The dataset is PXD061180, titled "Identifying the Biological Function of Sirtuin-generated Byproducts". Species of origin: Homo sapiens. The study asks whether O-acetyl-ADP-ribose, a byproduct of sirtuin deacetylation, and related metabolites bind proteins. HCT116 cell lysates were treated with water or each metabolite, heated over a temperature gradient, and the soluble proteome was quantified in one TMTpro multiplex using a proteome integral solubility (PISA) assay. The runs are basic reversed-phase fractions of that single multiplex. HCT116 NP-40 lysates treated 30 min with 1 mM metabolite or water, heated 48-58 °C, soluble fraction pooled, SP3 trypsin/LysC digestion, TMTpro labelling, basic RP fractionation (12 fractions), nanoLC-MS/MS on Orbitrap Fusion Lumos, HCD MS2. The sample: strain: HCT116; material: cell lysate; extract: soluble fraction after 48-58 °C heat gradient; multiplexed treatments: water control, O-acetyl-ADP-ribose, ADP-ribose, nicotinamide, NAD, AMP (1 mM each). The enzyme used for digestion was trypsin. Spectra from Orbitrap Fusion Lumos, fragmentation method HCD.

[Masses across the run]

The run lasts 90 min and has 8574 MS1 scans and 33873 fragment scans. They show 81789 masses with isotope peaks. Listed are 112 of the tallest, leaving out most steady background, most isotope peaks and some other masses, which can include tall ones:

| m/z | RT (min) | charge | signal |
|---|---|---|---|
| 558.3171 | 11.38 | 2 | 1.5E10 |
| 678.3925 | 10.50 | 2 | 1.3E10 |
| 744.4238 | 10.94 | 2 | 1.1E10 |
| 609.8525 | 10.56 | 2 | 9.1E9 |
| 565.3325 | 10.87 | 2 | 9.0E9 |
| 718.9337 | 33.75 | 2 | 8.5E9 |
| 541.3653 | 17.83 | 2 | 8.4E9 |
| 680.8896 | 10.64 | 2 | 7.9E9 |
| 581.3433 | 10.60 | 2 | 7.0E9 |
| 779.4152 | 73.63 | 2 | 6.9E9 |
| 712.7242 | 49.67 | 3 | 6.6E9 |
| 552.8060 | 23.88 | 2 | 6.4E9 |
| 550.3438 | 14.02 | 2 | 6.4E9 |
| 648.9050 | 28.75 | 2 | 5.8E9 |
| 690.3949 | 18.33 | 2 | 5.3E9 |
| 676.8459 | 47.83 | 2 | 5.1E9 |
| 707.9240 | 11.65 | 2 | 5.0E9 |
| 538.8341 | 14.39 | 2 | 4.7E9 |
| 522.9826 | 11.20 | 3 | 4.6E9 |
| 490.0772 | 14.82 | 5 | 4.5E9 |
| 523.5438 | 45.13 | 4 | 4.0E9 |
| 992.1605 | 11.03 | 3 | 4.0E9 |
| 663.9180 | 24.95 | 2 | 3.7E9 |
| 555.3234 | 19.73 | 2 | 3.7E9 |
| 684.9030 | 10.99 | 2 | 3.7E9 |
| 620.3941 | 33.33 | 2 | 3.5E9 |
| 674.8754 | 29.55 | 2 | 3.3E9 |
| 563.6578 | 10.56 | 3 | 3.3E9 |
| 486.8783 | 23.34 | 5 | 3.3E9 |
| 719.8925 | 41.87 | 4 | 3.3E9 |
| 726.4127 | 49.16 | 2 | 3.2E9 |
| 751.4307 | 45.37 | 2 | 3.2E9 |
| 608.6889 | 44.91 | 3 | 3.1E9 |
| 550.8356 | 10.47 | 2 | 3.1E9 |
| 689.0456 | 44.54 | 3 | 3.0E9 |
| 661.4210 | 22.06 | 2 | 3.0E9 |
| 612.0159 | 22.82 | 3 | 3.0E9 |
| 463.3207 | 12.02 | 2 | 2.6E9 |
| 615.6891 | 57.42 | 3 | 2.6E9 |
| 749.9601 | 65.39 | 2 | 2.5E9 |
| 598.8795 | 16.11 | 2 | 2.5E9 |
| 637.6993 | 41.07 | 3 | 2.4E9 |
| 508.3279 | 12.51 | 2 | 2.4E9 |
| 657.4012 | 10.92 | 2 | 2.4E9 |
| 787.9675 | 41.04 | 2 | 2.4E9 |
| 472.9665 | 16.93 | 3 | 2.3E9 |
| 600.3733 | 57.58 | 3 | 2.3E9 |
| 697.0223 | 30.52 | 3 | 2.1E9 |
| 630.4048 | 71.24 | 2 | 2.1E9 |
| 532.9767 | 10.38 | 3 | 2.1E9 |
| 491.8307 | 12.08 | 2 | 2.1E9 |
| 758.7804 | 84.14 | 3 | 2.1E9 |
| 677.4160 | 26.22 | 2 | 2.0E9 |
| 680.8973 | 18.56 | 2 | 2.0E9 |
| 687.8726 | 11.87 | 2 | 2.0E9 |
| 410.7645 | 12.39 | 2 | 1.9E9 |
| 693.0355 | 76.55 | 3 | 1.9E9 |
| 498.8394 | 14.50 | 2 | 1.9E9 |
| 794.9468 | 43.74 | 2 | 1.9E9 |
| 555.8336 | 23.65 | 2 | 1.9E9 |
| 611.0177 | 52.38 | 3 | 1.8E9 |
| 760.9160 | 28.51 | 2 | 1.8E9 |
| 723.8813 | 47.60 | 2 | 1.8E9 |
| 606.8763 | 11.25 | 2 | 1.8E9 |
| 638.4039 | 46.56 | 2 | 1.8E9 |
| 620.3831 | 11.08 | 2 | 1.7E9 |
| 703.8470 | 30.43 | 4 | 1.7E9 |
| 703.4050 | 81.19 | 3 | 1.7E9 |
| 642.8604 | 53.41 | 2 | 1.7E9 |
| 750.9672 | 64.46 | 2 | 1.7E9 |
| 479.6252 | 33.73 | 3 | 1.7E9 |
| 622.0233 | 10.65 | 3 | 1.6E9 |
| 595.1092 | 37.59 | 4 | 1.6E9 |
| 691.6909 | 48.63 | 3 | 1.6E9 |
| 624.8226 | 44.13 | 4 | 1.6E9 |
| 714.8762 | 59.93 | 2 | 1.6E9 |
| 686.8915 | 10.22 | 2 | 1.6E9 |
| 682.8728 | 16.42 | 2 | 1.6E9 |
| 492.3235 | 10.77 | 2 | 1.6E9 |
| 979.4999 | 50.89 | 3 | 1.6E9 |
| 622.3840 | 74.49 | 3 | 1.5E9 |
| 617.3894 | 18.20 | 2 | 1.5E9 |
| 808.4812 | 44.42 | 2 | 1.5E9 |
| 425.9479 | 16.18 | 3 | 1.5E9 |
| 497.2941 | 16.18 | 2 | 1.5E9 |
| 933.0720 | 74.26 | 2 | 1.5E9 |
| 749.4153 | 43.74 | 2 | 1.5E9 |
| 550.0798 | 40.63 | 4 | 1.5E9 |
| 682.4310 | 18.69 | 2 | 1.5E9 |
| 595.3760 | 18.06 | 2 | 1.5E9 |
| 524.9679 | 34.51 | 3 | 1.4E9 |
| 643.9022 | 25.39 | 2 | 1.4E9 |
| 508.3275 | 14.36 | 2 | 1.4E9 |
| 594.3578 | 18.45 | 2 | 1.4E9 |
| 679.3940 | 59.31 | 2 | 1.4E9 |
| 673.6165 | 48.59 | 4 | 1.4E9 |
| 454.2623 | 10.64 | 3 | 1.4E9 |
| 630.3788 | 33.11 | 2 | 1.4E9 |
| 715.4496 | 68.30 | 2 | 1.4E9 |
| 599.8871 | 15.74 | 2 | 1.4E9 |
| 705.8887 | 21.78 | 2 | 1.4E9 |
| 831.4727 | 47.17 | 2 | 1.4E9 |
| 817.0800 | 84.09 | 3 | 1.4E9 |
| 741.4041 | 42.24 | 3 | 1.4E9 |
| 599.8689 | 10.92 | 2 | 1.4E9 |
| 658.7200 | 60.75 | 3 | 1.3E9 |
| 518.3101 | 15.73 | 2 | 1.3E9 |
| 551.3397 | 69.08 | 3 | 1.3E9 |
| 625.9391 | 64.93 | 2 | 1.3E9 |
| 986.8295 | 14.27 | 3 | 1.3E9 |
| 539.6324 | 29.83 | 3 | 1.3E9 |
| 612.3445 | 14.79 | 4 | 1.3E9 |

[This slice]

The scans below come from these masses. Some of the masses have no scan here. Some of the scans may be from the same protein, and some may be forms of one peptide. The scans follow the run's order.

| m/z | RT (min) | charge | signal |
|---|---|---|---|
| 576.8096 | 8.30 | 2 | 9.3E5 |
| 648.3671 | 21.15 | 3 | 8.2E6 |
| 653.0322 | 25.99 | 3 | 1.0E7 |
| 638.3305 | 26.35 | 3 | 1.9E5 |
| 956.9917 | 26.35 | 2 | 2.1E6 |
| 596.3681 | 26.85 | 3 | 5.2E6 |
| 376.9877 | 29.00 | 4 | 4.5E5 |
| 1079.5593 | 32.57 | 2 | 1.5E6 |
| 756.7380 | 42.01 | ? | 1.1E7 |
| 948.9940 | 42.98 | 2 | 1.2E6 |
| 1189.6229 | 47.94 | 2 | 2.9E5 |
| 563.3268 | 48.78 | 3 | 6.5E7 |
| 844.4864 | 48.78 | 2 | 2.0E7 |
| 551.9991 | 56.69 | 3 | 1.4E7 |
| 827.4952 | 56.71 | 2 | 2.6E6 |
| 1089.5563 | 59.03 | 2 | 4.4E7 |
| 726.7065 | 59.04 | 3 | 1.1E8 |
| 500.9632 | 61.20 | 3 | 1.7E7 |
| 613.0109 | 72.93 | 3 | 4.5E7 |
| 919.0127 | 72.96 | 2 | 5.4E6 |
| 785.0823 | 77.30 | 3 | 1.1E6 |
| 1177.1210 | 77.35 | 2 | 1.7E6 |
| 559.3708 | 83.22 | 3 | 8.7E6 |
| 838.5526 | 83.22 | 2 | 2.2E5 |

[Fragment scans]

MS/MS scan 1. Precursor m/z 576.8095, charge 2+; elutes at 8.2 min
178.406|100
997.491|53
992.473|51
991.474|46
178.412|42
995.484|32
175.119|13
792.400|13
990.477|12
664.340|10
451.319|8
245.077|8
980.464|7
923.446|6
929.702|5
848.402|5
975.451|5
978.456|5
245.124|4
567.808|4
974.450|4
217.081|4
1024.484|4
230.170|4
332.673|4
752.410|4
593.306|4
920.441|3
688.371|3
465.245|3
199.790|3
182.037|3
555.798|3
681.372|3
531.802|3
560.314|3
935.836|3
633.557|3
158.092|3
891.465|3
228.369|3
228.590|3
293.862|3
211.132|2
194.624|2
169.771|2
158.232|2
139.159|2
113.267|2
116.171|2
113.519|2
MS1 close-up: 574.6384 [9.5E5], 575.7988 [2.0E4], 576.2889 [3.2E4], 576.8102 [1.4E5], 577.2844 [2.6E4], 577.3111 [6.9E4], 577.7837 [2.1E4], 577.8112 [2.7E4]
Leading candidate: [TMTpro]-C[Carbamidomethyl]QAQVSR - fairly high, 90%
From: 6-pyruvoyl tetrahydrobiopterin synthase (PTS, Q03393)
Annotation:
ion	m/z
y1-NH3	158.092
y1	175.119
y2-NH3	245.124
b1	465.245
y5	560.314
precursor-H2O 2+	567.808
b2	593.306
b3	664.340
y6	688.371
b4	792.400
b5	891.465

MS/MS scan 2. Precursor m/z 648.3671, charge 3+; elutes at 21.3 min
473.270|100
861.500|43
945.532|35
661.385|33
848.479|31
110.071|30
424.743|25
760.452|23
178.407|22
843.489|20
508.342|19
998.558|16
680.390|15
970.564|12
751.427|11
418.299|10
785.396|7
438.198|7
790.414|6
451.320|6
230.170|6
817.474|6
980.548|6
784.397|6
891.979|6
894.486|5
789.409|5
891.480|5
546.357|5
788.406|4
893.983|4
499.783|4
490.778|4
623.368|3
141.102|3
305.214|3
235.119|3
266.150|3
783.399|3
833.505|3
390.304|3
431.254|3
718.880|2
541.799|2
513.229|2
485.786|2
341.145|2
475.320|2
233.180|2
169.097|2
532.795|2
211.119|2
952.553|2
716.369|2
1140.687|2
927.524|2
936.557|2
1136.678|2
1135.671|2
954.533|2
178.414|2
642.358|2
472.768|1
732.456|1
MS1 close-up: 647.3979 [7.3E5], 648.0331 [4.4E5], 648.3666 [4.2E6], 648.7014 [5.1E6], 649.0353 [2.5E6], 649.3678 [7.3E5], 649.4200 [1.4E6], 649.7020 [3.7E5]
Leading candidate: [TMTpro]-LGADVTHPPAGDGK[TMTpro] - high, 99%
From: Protein argonaute-2 (AGO2, Q9UKV8) (or a close relative)
Annotation:
ion	m/z
immonium H	110.071
int PA-CO	141.102
int PA	169.097
int HP	235.119
int PPA	266.150
whole tag	305.214
int PAGD	341.145
a1	390.304
b1	418.299
y6 2+	424.743
int PPAGD	438.198
y1	451.320
y7 2+	473.270
b2	475.320
b7-H2O 2+	490.778
b7 2+	499.783
y2	508.342
y8-H2O 2+	532.795
y8 2+	541.799
b3	546.357
y3	623.368
precursor-H2O 3+	642.358
b4	661.385
y4	680.390
a5	732.456
y5	751.427
b5	760.452
a6	833.505
b6-H2O	843.489
y6	848.479
b6	861.500
y7-H2O	927.524
y7	945.532
a7	970.564
b7-H2O	980.548
b7	998.558

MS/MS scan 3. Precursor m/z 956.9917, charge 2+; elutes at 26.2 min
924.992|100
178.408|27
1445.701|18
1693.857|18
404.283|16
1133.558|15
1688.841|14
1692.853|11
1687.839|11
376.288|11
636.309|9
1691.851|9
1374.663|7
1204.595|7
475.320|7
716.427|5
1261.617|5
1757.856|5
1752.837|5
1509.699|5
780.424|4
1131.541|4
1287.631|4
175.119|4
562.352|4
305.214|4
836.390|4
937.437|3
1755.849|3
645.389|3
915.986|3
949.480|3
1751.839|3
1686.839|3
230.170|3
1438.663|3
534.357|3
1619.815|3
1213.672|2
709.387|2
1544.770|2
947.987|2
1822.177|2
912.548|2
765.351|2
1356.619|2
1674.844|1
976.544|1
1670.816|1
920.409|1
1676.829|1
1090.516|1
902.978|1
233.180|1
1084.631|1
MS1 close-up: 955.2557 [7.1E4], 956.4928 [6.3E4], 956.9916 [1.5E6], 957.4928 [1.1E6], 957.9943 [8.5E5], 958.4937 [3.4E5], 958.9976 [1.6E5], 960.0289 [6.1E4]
Leading candidate: [TMTpro]-VASM[Oxidation]APVTAEGFQER - high, 99%
From: Cytoplasmic 60S subunit biogenesis factor ZNF622 (ZNF622, Q969S3)
Annotation:
ion	m/z
y1	175.119
whole tag	305.214
a1	376.288
b1	404.283
b2	475.320
a3	534.357
b3	562.352
y5	636.309
b4-CH4SO	645.389
b4	709.387
b5-CH4SO	716.427
y6	765.351
b5	780.424
y7	836.390
b7-CH4SO	912.548
y8-NH3	920.409
precursor-CH4SO 2+	924.992
y8	937.437
precursor-H2O 2+	947.987
b7	976.544
b9-CH4SO	1084.631
y10	1133.558
y11	1204.595
b10-CH4SO	1213.672
y12-CH4SO	1287.631
y13-CH4SO	1374.663
y13	1438.663
y14-CH4SO	1445.701
y14	1509.699

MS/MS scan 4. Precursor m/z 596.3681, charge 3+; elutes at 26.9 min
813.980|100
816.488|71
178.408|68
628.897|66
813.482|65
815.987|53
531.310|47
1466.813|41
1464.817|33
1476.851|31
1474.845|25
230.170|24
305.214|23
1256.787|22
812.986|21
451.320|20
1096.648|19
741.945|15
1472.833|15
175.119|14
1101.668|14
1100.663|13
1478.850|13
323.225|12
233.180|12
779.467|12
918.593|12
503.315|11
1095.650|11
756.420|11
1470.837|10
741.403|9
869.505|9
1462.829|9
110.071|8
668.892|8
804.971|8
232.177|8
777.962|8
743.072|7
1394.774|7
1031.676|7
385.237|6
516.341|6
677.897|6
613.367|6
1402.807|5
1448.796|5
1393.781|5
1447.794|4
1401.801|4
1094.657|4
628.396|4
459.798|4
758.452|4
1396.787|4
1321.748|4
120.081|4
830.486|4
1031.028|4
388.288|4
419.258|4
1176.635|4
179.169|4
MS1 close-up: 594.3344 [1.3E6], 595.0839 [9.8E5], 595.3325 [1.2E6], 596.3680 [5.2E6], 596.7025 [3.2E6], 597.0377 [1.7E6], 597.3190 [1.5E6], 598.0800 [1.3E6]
Leading candidate: unidentified

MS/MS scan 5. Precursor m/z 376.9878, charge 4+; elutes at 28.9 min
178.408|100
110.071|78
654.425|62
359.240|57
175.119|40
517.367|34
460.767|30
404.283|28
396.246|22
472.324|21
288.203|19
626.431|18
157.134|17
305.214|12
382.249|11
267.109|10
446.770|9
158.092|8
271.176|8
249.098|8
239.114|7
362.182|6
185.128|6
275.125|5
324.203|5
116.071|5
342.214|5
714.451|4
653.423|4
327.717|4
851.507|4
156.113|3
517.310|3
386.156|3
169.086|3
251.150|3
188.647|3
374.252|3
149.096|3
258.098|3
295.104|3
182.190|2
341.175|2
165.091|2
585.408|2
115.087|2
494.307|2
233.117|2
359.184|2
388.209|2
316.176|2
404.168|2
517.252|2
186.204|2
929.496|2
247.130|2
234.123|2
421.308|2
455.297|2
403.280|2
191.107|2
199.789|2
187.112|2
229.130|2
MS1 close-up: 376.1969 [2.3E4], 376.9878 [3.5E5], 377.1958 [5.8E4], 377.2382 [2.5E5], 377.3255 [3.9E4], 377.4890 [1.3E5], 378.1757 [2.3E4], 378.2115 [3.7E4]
Leading candidate: [TMTpro]-VLHHELLAIR - high, 99%
From: Protein argonaute-2 (AGO2, Q9UKV8)
Annotation:
ion	m/z
immonium H	110.071
int LA-CO	157.134
y1-NH3	158.092
y1	175.119
int LA	185.128
int HE-CO	239.114
int HH-CO	247.130
int HE-H2O	249.098
int LH	251.150
int HE	267.109
y2-NH3	271.176
int HH	275.125
y2	288.203
whole tag	305.214
b3 2+	327.717
y3-NH3	342.214
y3	359.240
int HHE-H2O	386.156
int LHH	388.209
b4 2+	396.246
int HHE	404.168
b1	404.283
y4-NH3	455.297
b5 2+	460.767
y4	472.324
int LHHE	517.252
b6 2+	517.310
b2	517.367
y5	585.408
a3	626.431
b3	654.425
y6	714.451
y7	851.507

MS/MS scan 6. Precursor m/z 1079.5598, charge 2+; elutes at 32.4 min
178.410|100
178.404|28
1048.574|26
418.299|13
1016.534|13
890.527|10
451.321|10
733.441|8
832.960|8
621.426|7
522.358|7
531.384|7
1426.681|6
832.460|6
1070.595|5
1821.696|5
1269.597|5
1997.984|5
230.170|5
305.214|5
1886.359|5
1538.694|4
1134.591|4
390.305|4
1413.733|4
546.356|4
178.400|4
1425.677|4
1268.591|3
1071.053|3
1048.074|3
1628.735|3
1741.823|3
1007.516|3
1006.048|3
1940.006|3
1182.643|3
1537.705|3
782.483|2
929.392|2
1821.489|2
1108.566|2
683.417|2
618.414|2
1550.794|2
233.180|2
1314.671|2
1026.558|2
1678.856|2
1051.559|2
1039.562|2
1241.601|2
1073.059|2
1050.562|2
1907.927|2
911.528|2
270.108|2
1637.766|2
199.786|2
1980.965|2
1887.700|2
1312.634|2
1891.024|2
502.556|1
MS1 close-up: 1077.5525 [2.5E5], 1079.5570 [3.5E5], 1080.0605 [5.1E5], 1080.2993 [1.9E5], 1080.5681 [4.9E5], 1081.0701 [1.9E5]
Leading candidate: [TMTpro]-IISDGGC[Carbamidomethyl]TC[Carbamidomethyl]PGDVAK[TMTpro] - high, 99%
From: GMP reductase 1 (GMPR, P36959)
Annotation:
ion	m/z
int PGD	270.108
whole tag	305.214
a1	390.305
b1	418.299
y1	451.321
y2	522.358
b2	531.384
b3	618.414
y3	621.426
b4	733.441
y6	890.527
b7	1007.516
y7	1050.562
y7 isotope	1051.559
precursor-NH3 2+	1071.053
b8	1108.566
b9	1268.591
b9 isotope	1269.597
y11	1425.677
y11 isotope	1426.681
b12	1537.705

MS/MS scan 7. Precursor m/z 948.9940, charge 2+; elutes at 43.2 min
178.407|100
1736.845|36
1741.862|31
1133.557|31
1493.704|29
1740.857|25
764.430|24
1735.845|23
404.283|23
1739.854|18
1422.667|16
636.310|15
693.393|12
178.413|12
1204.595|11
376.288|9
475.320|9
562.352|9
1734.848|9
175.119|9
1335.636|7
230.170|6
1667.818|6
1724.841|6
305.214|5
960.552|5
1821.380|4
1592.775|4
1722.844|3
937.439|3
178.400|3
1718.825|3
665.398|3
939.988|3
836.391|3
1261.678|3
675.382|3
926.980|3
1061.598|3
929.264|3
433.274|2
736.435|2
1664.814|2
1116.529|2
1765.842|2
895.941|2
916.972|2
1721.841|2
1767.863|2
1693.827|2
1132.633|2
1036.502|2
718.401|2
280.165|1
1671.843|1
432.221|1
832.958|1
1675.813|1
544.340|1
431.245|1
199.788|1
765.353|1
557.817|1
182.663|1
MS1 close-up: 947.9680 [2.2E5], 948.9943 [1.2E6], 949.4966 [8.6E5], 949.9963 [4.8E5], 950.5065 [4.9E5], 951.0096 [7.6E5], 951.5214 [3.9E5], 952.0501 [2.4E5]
Compared with scan 3, this peptide measures about 16.00 Da lighter. Shared peaks include that scan's b3, y1, y5, y6, y7, y8, y10 and y11. Moved by the same mass: scan 3's b4 to 693.393, b5 to 764.430, b7 to 960.552, y13 to 1422.667, y14 to 1493.704.
Leading candidate: [TMTpro]-VASMAPVTAEGFQER - high, 99%
From: Cytoplasmic 60S subunit biogenesis factor ZNF622 (ZNF622, Q969S3)
Annotation:
ion	m/z
y1	175.119
whole tag	305.214
a1	376.288
b1	404.283
y3	432.221
b2	475.320
b3-H2O	544.340
b3	562.352
y5	636.310
a4	665.398
b4-H2O	675.382
b4	693.393
a5	736.435
b5	764.430
y6	765.353
y7	836.391
y8	937.439
precursor-H2O 2+	939.988
b7	960.552
y9	1036.502
b8	1061.598
y10-NH3	1116.529
b9	1132.633
y10	1133.557
y11	1204.595
b10	1261.678
y12	1335.636
y13	1422.667
y14	1493.704

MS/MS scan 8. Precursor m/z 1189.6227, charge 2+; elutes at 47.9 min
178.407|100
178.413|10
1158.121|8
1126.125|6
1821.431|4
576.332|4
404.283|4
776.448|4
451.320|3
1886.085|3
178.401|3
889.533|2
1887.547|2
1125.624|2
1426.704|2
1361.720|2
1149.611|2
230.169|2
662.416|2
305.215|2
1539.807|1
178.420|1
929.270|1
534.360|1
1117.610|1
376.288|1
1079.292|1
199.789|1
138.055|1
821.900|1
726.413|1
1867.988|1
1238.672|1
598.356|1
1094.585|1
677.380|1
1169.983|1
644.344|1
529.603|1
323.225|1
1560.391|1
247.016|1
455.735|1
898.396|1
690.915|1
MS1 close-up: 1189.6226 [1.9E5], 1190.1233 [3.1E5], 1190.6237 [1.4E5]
Leading candidate: [TMTpro]-VGDTVLGM[Oxidation]ATQC[Carbamidomethyl]VQM[Oxidation]K[TMTpro] - fairly high, 90%
From: Protein argonaute-2 (AGO2, Q9UKV8)
Annotation:
ion	m/z
whole tag	305.215
a1	376.288
b1	404.283
y1	451.320
y2-CH4SO	534.360
b3	576.332
y2	598.356
y3-CH4SO	662.416
b4	677.380
y3	726.413
b5	776.448
b6	889.533

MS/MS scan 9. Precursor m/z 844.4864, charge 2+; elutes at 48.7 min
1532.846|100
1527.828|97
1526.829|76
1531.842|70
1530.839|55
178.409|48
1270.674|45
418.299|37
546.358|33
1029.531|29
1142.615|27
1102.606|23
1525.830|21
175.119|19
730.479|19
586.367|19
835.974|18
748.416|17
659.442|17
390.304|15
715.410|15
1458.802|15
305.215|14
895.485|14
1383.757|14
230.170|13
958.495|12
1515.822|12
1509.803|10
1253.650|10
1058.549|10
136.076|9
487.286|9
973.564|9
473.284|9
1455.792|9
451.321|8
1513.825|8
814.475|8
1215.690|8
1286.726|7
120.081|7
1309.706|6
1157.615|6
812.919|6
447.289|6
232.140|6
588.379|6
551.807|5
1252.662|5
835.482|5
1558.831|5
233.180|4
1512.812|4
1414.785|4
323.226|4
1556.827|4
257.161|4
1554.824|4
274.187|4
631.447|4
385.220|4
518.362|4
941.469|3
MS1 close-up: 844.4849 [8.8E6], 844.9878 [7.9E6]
Leading candidate: [TMTpro]-LQLANEEIAQVR - high, 99%
From: Transforming acidic coiled-coil-containing protein 3 (TACC3, Q9Y6A5)
Annotation:
ion	m/z
y1	175.119
y2-NH3	257.161
y2	274.187
whole tag	305.215
y3-NH3	385.220
a1	390.304
b1	418.299
y4	473.284
a2	518.362
b2	546.358
y5	586.367
a3	631.447
b3	659.442
y6	715.410
b4	730.479
precursor-H2O 2+	835.482
precursor-NH3 2+	835.974
y8-NH3	941.469
y8	958.495
b6	973.564
y9	1029.531
b7	1102.606
y10	1142.615
b8	1215.690
y11-H2O	1252.662
y11-NH3	1253.650
y11	1270.674
b9	1286.726
b10	1414.785

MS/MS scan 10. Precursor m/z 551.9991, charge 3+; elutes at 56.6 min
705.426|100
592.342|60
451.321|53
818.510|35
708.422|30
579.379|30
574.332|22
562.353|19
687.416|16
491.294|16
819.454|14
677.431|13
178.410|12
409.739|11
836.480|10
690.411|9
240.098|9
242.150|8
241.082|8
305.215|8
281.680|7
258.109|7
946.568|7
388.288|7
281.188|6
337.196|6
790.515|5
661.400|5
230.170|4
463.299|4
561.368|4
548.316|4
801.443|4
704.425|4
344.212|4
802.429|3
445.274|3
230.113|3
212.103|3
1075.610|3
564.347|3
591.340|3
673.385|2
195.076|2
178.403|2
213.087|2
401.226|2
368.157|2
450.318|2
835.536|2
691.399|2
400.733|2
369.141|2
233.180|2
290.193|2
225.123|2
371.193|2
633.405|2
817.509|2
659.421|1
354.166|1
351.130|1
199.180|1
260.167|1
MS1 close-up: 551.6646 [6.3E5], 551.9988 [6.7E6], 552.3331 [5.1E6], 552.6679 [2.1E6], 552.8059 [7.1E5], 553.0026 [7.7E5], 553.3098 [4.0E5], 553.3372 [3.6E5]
Leading candidate: [TMTpro]-WTLLQEQK[TMTpro] - high, 99%
From: Keratin, type II cytoskeletal 7 (KRT7, P08729) (or a close relative)
Annotation:
ion	m/z
int QE-CO	230.113
int QE-H2O	240.098
int LQ	242.150
int QE	258.109
y2-NH3 2+	281.680
y2 2+	290.193
whole tag	305.215
int LQE	371.193
y4-H2O 2+	409.739
y1	451.321
a1	463.299
b1	491.294
y2-H2O	561.368
y2-NH3	562.353
a2	564.347
b2-H2O	574.332
y2	579.379
b2	592.342
a3	677.431
b3-H2O	687.416
y3-H2O	690.411
y3-NH3	691.399
b3	705.426
y3	708.422
a4	790.515
b4	818.510
y4-NH3	819.454
y4	836.480
b5	946.568
b6	1075.610

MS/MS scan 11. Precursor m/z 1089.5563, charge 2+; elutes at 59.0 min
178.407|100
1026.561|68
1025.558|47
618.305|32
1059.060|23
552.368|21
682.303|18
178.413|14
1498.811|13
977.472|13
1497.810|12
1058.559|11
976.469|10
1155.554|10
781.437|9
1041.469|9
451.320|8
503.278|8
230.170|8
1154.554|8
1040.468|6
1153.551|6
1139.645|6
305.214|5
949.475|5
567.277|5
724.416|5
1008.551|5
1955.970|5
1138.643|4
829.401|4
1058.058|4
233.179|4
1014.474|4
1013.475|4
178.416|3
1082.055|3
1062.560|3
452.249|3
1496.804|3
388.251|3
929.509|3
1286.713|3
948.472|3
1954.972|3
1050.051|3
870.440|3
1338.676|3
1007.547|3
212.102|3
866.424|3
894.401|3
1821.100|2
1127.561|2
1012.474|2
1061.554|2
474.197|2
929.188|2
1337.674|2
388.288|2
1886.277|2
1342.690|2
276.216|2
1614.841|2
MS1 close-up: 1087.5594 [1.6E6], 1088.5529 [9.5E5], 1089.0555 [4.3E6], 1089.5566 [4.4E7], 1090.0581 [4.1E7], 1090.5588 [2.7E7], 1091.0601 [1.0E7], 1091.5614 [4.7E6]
Leading candidate: [TMTpro]-M[Oxidation]DDPNFIPFGGDTK[TMTpro] - high, 99%
From: Transforming acidic coiled-coil-containing protein 3 (TACC3, Q9Y6A5)
Annotation:
ion	m/z
whole tag	305.214
y1	451.320
b1	452.249
int DPNF	474.197
b2-CH4SO	503.278
y2	552.368
b2	567.277
b3-CH4SO	618.305
b3	682.303
y4	724.416
y5	781.437
b5-CH4SO	829.401
b6-CH4SO	976.469
y7-H2O	1007.547
a6	1012.474
y7	1025.558
b6	1040.468
y8	1138.643
y8 isotope	1139.645
b7	1153.551
b7 isotope	1154.554
b7 2nd isotope	1155.554
y11	1496.804

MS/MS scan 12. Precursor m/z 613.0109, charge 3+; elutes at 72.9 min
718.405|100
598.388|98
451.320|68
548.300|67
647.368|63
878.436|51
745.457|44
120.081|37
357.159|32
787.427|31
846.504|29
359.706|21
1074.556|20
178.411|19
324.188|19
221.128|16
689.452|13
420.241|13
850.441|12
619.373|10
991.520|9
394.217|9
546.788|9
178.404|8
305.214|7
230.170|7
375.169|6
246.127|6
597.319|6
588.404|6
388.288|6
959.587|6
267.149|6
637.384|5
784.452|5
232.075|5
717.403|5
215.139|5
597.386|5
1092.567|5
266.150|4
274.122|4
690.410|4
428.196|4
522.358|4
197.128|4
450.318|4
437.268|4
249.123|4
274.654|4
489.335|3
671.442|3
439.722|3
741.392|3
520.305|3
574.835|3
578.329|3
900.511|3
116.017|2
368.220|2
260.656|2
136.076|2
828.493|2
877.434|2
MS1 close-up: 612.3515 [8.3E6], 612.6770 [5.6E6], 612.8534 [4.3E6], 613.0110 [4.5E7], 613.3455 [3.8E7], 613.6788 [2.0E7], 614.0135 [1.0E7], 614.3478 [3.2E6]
Leading candidate: [TMTpro]-DQVAC[Carbamidomethyl]LTFFK[TMTpro] - high, 99%
From: CUB domain-containing protein 1 (CDCP1, Q9H5V8)
Annotation:
ion	m/z
immonium F	120.081
int LT-H2O	197.128
int LT	215.139
int TF-CO	221.128
int AC[Carbamidomethyl]	232.075
int C[Carbamidomethyl]L-CO	246.127
int TF	249.123
int C[Carbamidomethyl]L	274.122
whole tag	305.214
int C[Carbamidomethyl]LT-H2O	357.159
int C[Carbamidomethyl]LT	375.169
b1	420.241
y1	451.320
a2	520.305
b2	548.300
y2	598.388
a3	619.373
b3	647.368
a4	690.410
b4	718.405
y3	745.457
y4-H2O	828.493
y4	846.504
a5	850.441
b5	878.436
y5	959.587
b6	991.520
b7-H2O	1074.556
b7	1092.567

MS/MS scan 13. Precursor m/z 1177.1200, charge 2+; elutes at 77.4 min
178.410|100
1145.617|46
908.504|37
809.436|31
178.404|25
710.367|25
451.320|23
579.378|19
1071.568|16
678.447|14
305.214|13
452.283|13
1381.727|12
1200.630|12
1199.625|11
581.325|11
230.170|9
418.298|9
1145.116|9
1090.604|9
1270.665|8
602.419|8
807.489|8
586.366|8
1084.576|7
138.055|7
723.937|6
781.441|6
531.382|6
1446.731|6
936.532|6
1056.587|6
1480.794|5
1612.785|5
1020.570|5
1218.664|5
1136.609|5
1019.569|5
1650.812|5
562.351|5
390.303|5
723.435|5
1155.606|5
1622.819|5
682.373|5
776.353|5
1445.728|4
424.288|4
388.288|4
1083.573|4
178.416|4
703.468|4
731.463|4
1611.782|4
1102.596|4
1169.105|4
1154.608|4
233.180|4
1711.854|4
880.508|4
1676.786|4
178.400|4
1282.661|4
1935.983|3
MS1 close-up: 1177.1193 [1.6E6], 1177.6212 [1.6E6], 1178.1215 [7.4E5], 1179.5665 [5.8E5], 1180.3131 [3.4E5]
Leading candidate: [TMTpro]-FEEVVYQAM[Oxidation]EEVQK[TMTpro] - high, 99%
From: Transforming acidic coiled-coil-containing protein 3 (TACC3, Q9Y6A5)
Annotation:
ion	m/z
whole tag	305.214
a1	424.288
y1	451.320
b1	452.283
y2-NH3	562.351
y2	579.378
b2	581.325
y3	678.447
a3	682.373
b3	710.367
a4	781.441
y4	807.489
b4	809.436
a5	880.508
b5	908.504
y5	936.532
y6-CH4SO	1019.569
y6-CH4SO isotope	1020.570
b6	1071.568
y6	1083.573
y7-CH4SO	1090.604
precursor-CH4SO 2+	1145.116
y7	1154.608
y7 isotope	1155.606
b7	1199.625
b7 isotope	1200.630
y8-CH4SO	1218.664
b8	1270.665
y8	1282.661
y9-CH4SO	1381.727
y9	1445.728
y9 isotope	1446.731
y10-CH4SO	1480.794
b11-CH4SO	1611.782
b11-CH4SO isotope	1612.785

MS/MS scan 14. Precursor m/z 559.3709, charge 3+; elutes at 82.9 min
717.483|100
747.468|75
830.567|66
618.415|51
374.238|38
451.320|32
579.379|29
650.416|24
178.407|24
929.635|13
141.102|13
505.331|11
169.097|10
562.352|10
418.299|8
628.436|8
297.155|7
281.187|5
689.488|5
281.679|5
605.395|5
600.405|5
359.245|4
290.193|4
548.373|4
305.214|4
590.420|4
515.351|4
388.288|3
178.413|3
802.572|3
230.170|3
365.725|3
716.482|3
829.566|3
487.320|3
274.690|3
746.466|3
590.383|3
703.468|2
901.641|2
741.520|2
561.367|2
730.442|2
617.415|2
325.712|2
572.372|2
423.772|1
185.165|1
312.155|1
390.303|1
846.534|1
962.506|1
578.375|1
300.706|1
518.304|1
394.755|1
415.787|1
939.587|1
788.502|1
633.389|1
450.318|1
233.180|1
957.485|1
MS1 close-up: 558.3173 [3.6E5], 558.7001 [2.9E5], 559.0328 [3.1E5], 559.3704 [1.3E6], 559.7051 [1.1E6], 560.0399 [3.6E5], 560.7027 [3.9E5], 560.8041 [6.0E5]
Leading candidate: [TMTpro]-LSLVLVPAQK[TMTpro] - high, 99%
From: CUB domain-containing protein 1 (CDCP1, Q9H5V8)
Annotation:
ion	m/z
int PA-CO	141.102
int PA	169.097
y2-NH3 2+	281.679
y2 2+	290.193
int PAQ	297.155
whole tag	305.214
y3 2+	325.712
y4-NH3 2+	365.725
y4 2+	374.238
a1	390.303
b1	418.299
y5 2+	423.772
y1	451.320
b2-H2O	487.320
b2	505.331
y2-H2O	561.367
y2-NH3	562.352
y2	579.379
a3	590.420
b3-H2O	600.405
b3	618.415
y3-NH3	633.389
y3	650.416
a4	689.488
b4	717.483
y4-NH3	730.442
y4	747.468
a5	802.572
b5	830.567
y5	846.534
a6	901.641
b6	929.635

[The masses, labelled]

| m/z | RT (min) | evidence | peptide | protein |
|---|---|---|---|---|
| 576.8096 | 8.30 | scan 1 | [TMTpro]-C[Carbamidomethyl]QAQVSR | PTS |
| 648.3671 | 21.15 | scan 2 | [TMTpro]-LGADVTHPPAGDGK[TMTpro] | AGO2 (or a close relative) |
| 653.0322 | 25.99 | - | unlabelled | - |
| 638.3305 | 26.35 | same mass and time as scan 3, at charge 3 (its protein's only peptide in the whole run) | [TMTpro]-VASM[Oxidation]APVTAEGFQER | ZNF622 (rests on one peptide) |
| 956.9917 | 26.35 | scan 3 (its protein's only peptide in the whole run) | [TMTpro]-VASM[Oxidation]APVTAEGFQER | ZNF622 (rests on one peptide) |
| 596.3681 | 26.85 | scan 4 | unlabelled | - |
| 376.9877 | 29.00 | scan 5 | [TMTpro]-VLHHELLAIR | AGO2 |
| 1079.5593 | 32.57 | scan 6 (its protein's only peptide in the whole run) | [TMTpro]-IISDGGC[Carbamidomethyl]TC[Carbamidomethyl]PGDVAK[TMTpro] | GMPR (rests on one peptide) |
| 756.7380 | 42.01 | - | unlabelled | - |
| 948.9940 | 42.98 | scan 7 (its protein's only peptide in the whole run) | [TMTpro]-VASMAPVTAEGFQER | ZNF622 (rests on one peptide) |
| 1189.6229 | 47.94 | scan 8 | [TMTpro]-VGDTVLGM[Oxidation]ATQC[Carbamidomethyl]VQM[Oxidation]K[TMTpro] | AGO2 |
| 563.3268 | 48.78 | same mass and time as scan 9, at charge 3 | [TMTpro]-LQLANEEIAQVR | TACC3 |
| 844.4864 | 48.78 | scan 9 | [TMTpro]-LQLANEEIAQVR | TACC3 |
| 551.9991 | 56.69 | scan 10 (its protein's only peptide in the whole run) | [TMTpro]-WTLLQEQK[TMTpro] | KRT7 (or a close relative) (rests on one peptide) |
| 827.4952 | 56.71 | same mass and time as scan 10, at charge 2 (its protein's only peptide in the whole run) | [TMTpro]-WTLLQEQK[TMTpro] | KRT7 (or a close relative) (rests on one peptide) |
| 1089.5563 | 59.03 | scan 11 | [TMTpro]-M[Oxidation]DDPNFIPFGGDTK[TMTpro] | TACC3 |
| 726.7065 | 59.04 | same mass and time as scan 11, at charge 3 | [TMTpro]-M[Oxidation]DDPNFIPFGGDTK[TMTpro] | TACC3 |
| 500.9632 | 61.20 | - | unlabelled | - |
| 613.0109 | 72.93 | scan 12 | [TMTpro]-DQVAC[Carbamidomethyl]LTFFK[TMTpro] | CDCP1 |
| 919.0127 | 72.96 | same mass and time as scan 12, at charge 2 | [TMTpro]-DQVAC[Carbamidomethyl]LTFFK[TMTpro] | CDCP1 |
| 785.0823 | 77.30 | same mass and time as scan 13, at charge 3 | [TMTpro]-FEEVVYQAM[Oxidation]EEVQK[TMTpro] | TACC3 |
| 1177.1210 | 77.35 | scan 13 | [TMTpro]-FEEVVYQAM[Oxidation]EEVQK[TMTpro] | TACC3 |
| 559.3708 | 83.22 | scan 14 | [TMTpro]-LSLVLVPAQK[TMTpro] | CDCP1 |
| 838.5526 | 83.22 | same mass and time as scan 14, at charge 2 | [TMTpro]-LSLVLVPAQK[TMTpro] | CDCP1 |

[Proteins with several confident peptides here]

- Scans 2, 5 and 8: 3 peptides of Protein argonaute-2 (AGO2, Q9UKV8). These scans cover residues 535-550, 594-607 and 679-688 of its 859 residues. 1 of the peptides could also come from a close relative.
- Scans 9, 11 and 13: 3 peptides of Transforming acidic coiled-coil-containing protein 3 (TACC3, Q9Y6A5). These scans cover residues 410-423, 679-692 and 775-786 of its 838 residues.
- Scans 12 and 14: 2 peptides of CUB domain-containing protein 1 (CDCP1, Q9H5V8). These scans cover residues 457-466 and 583-592 of its 836 residues.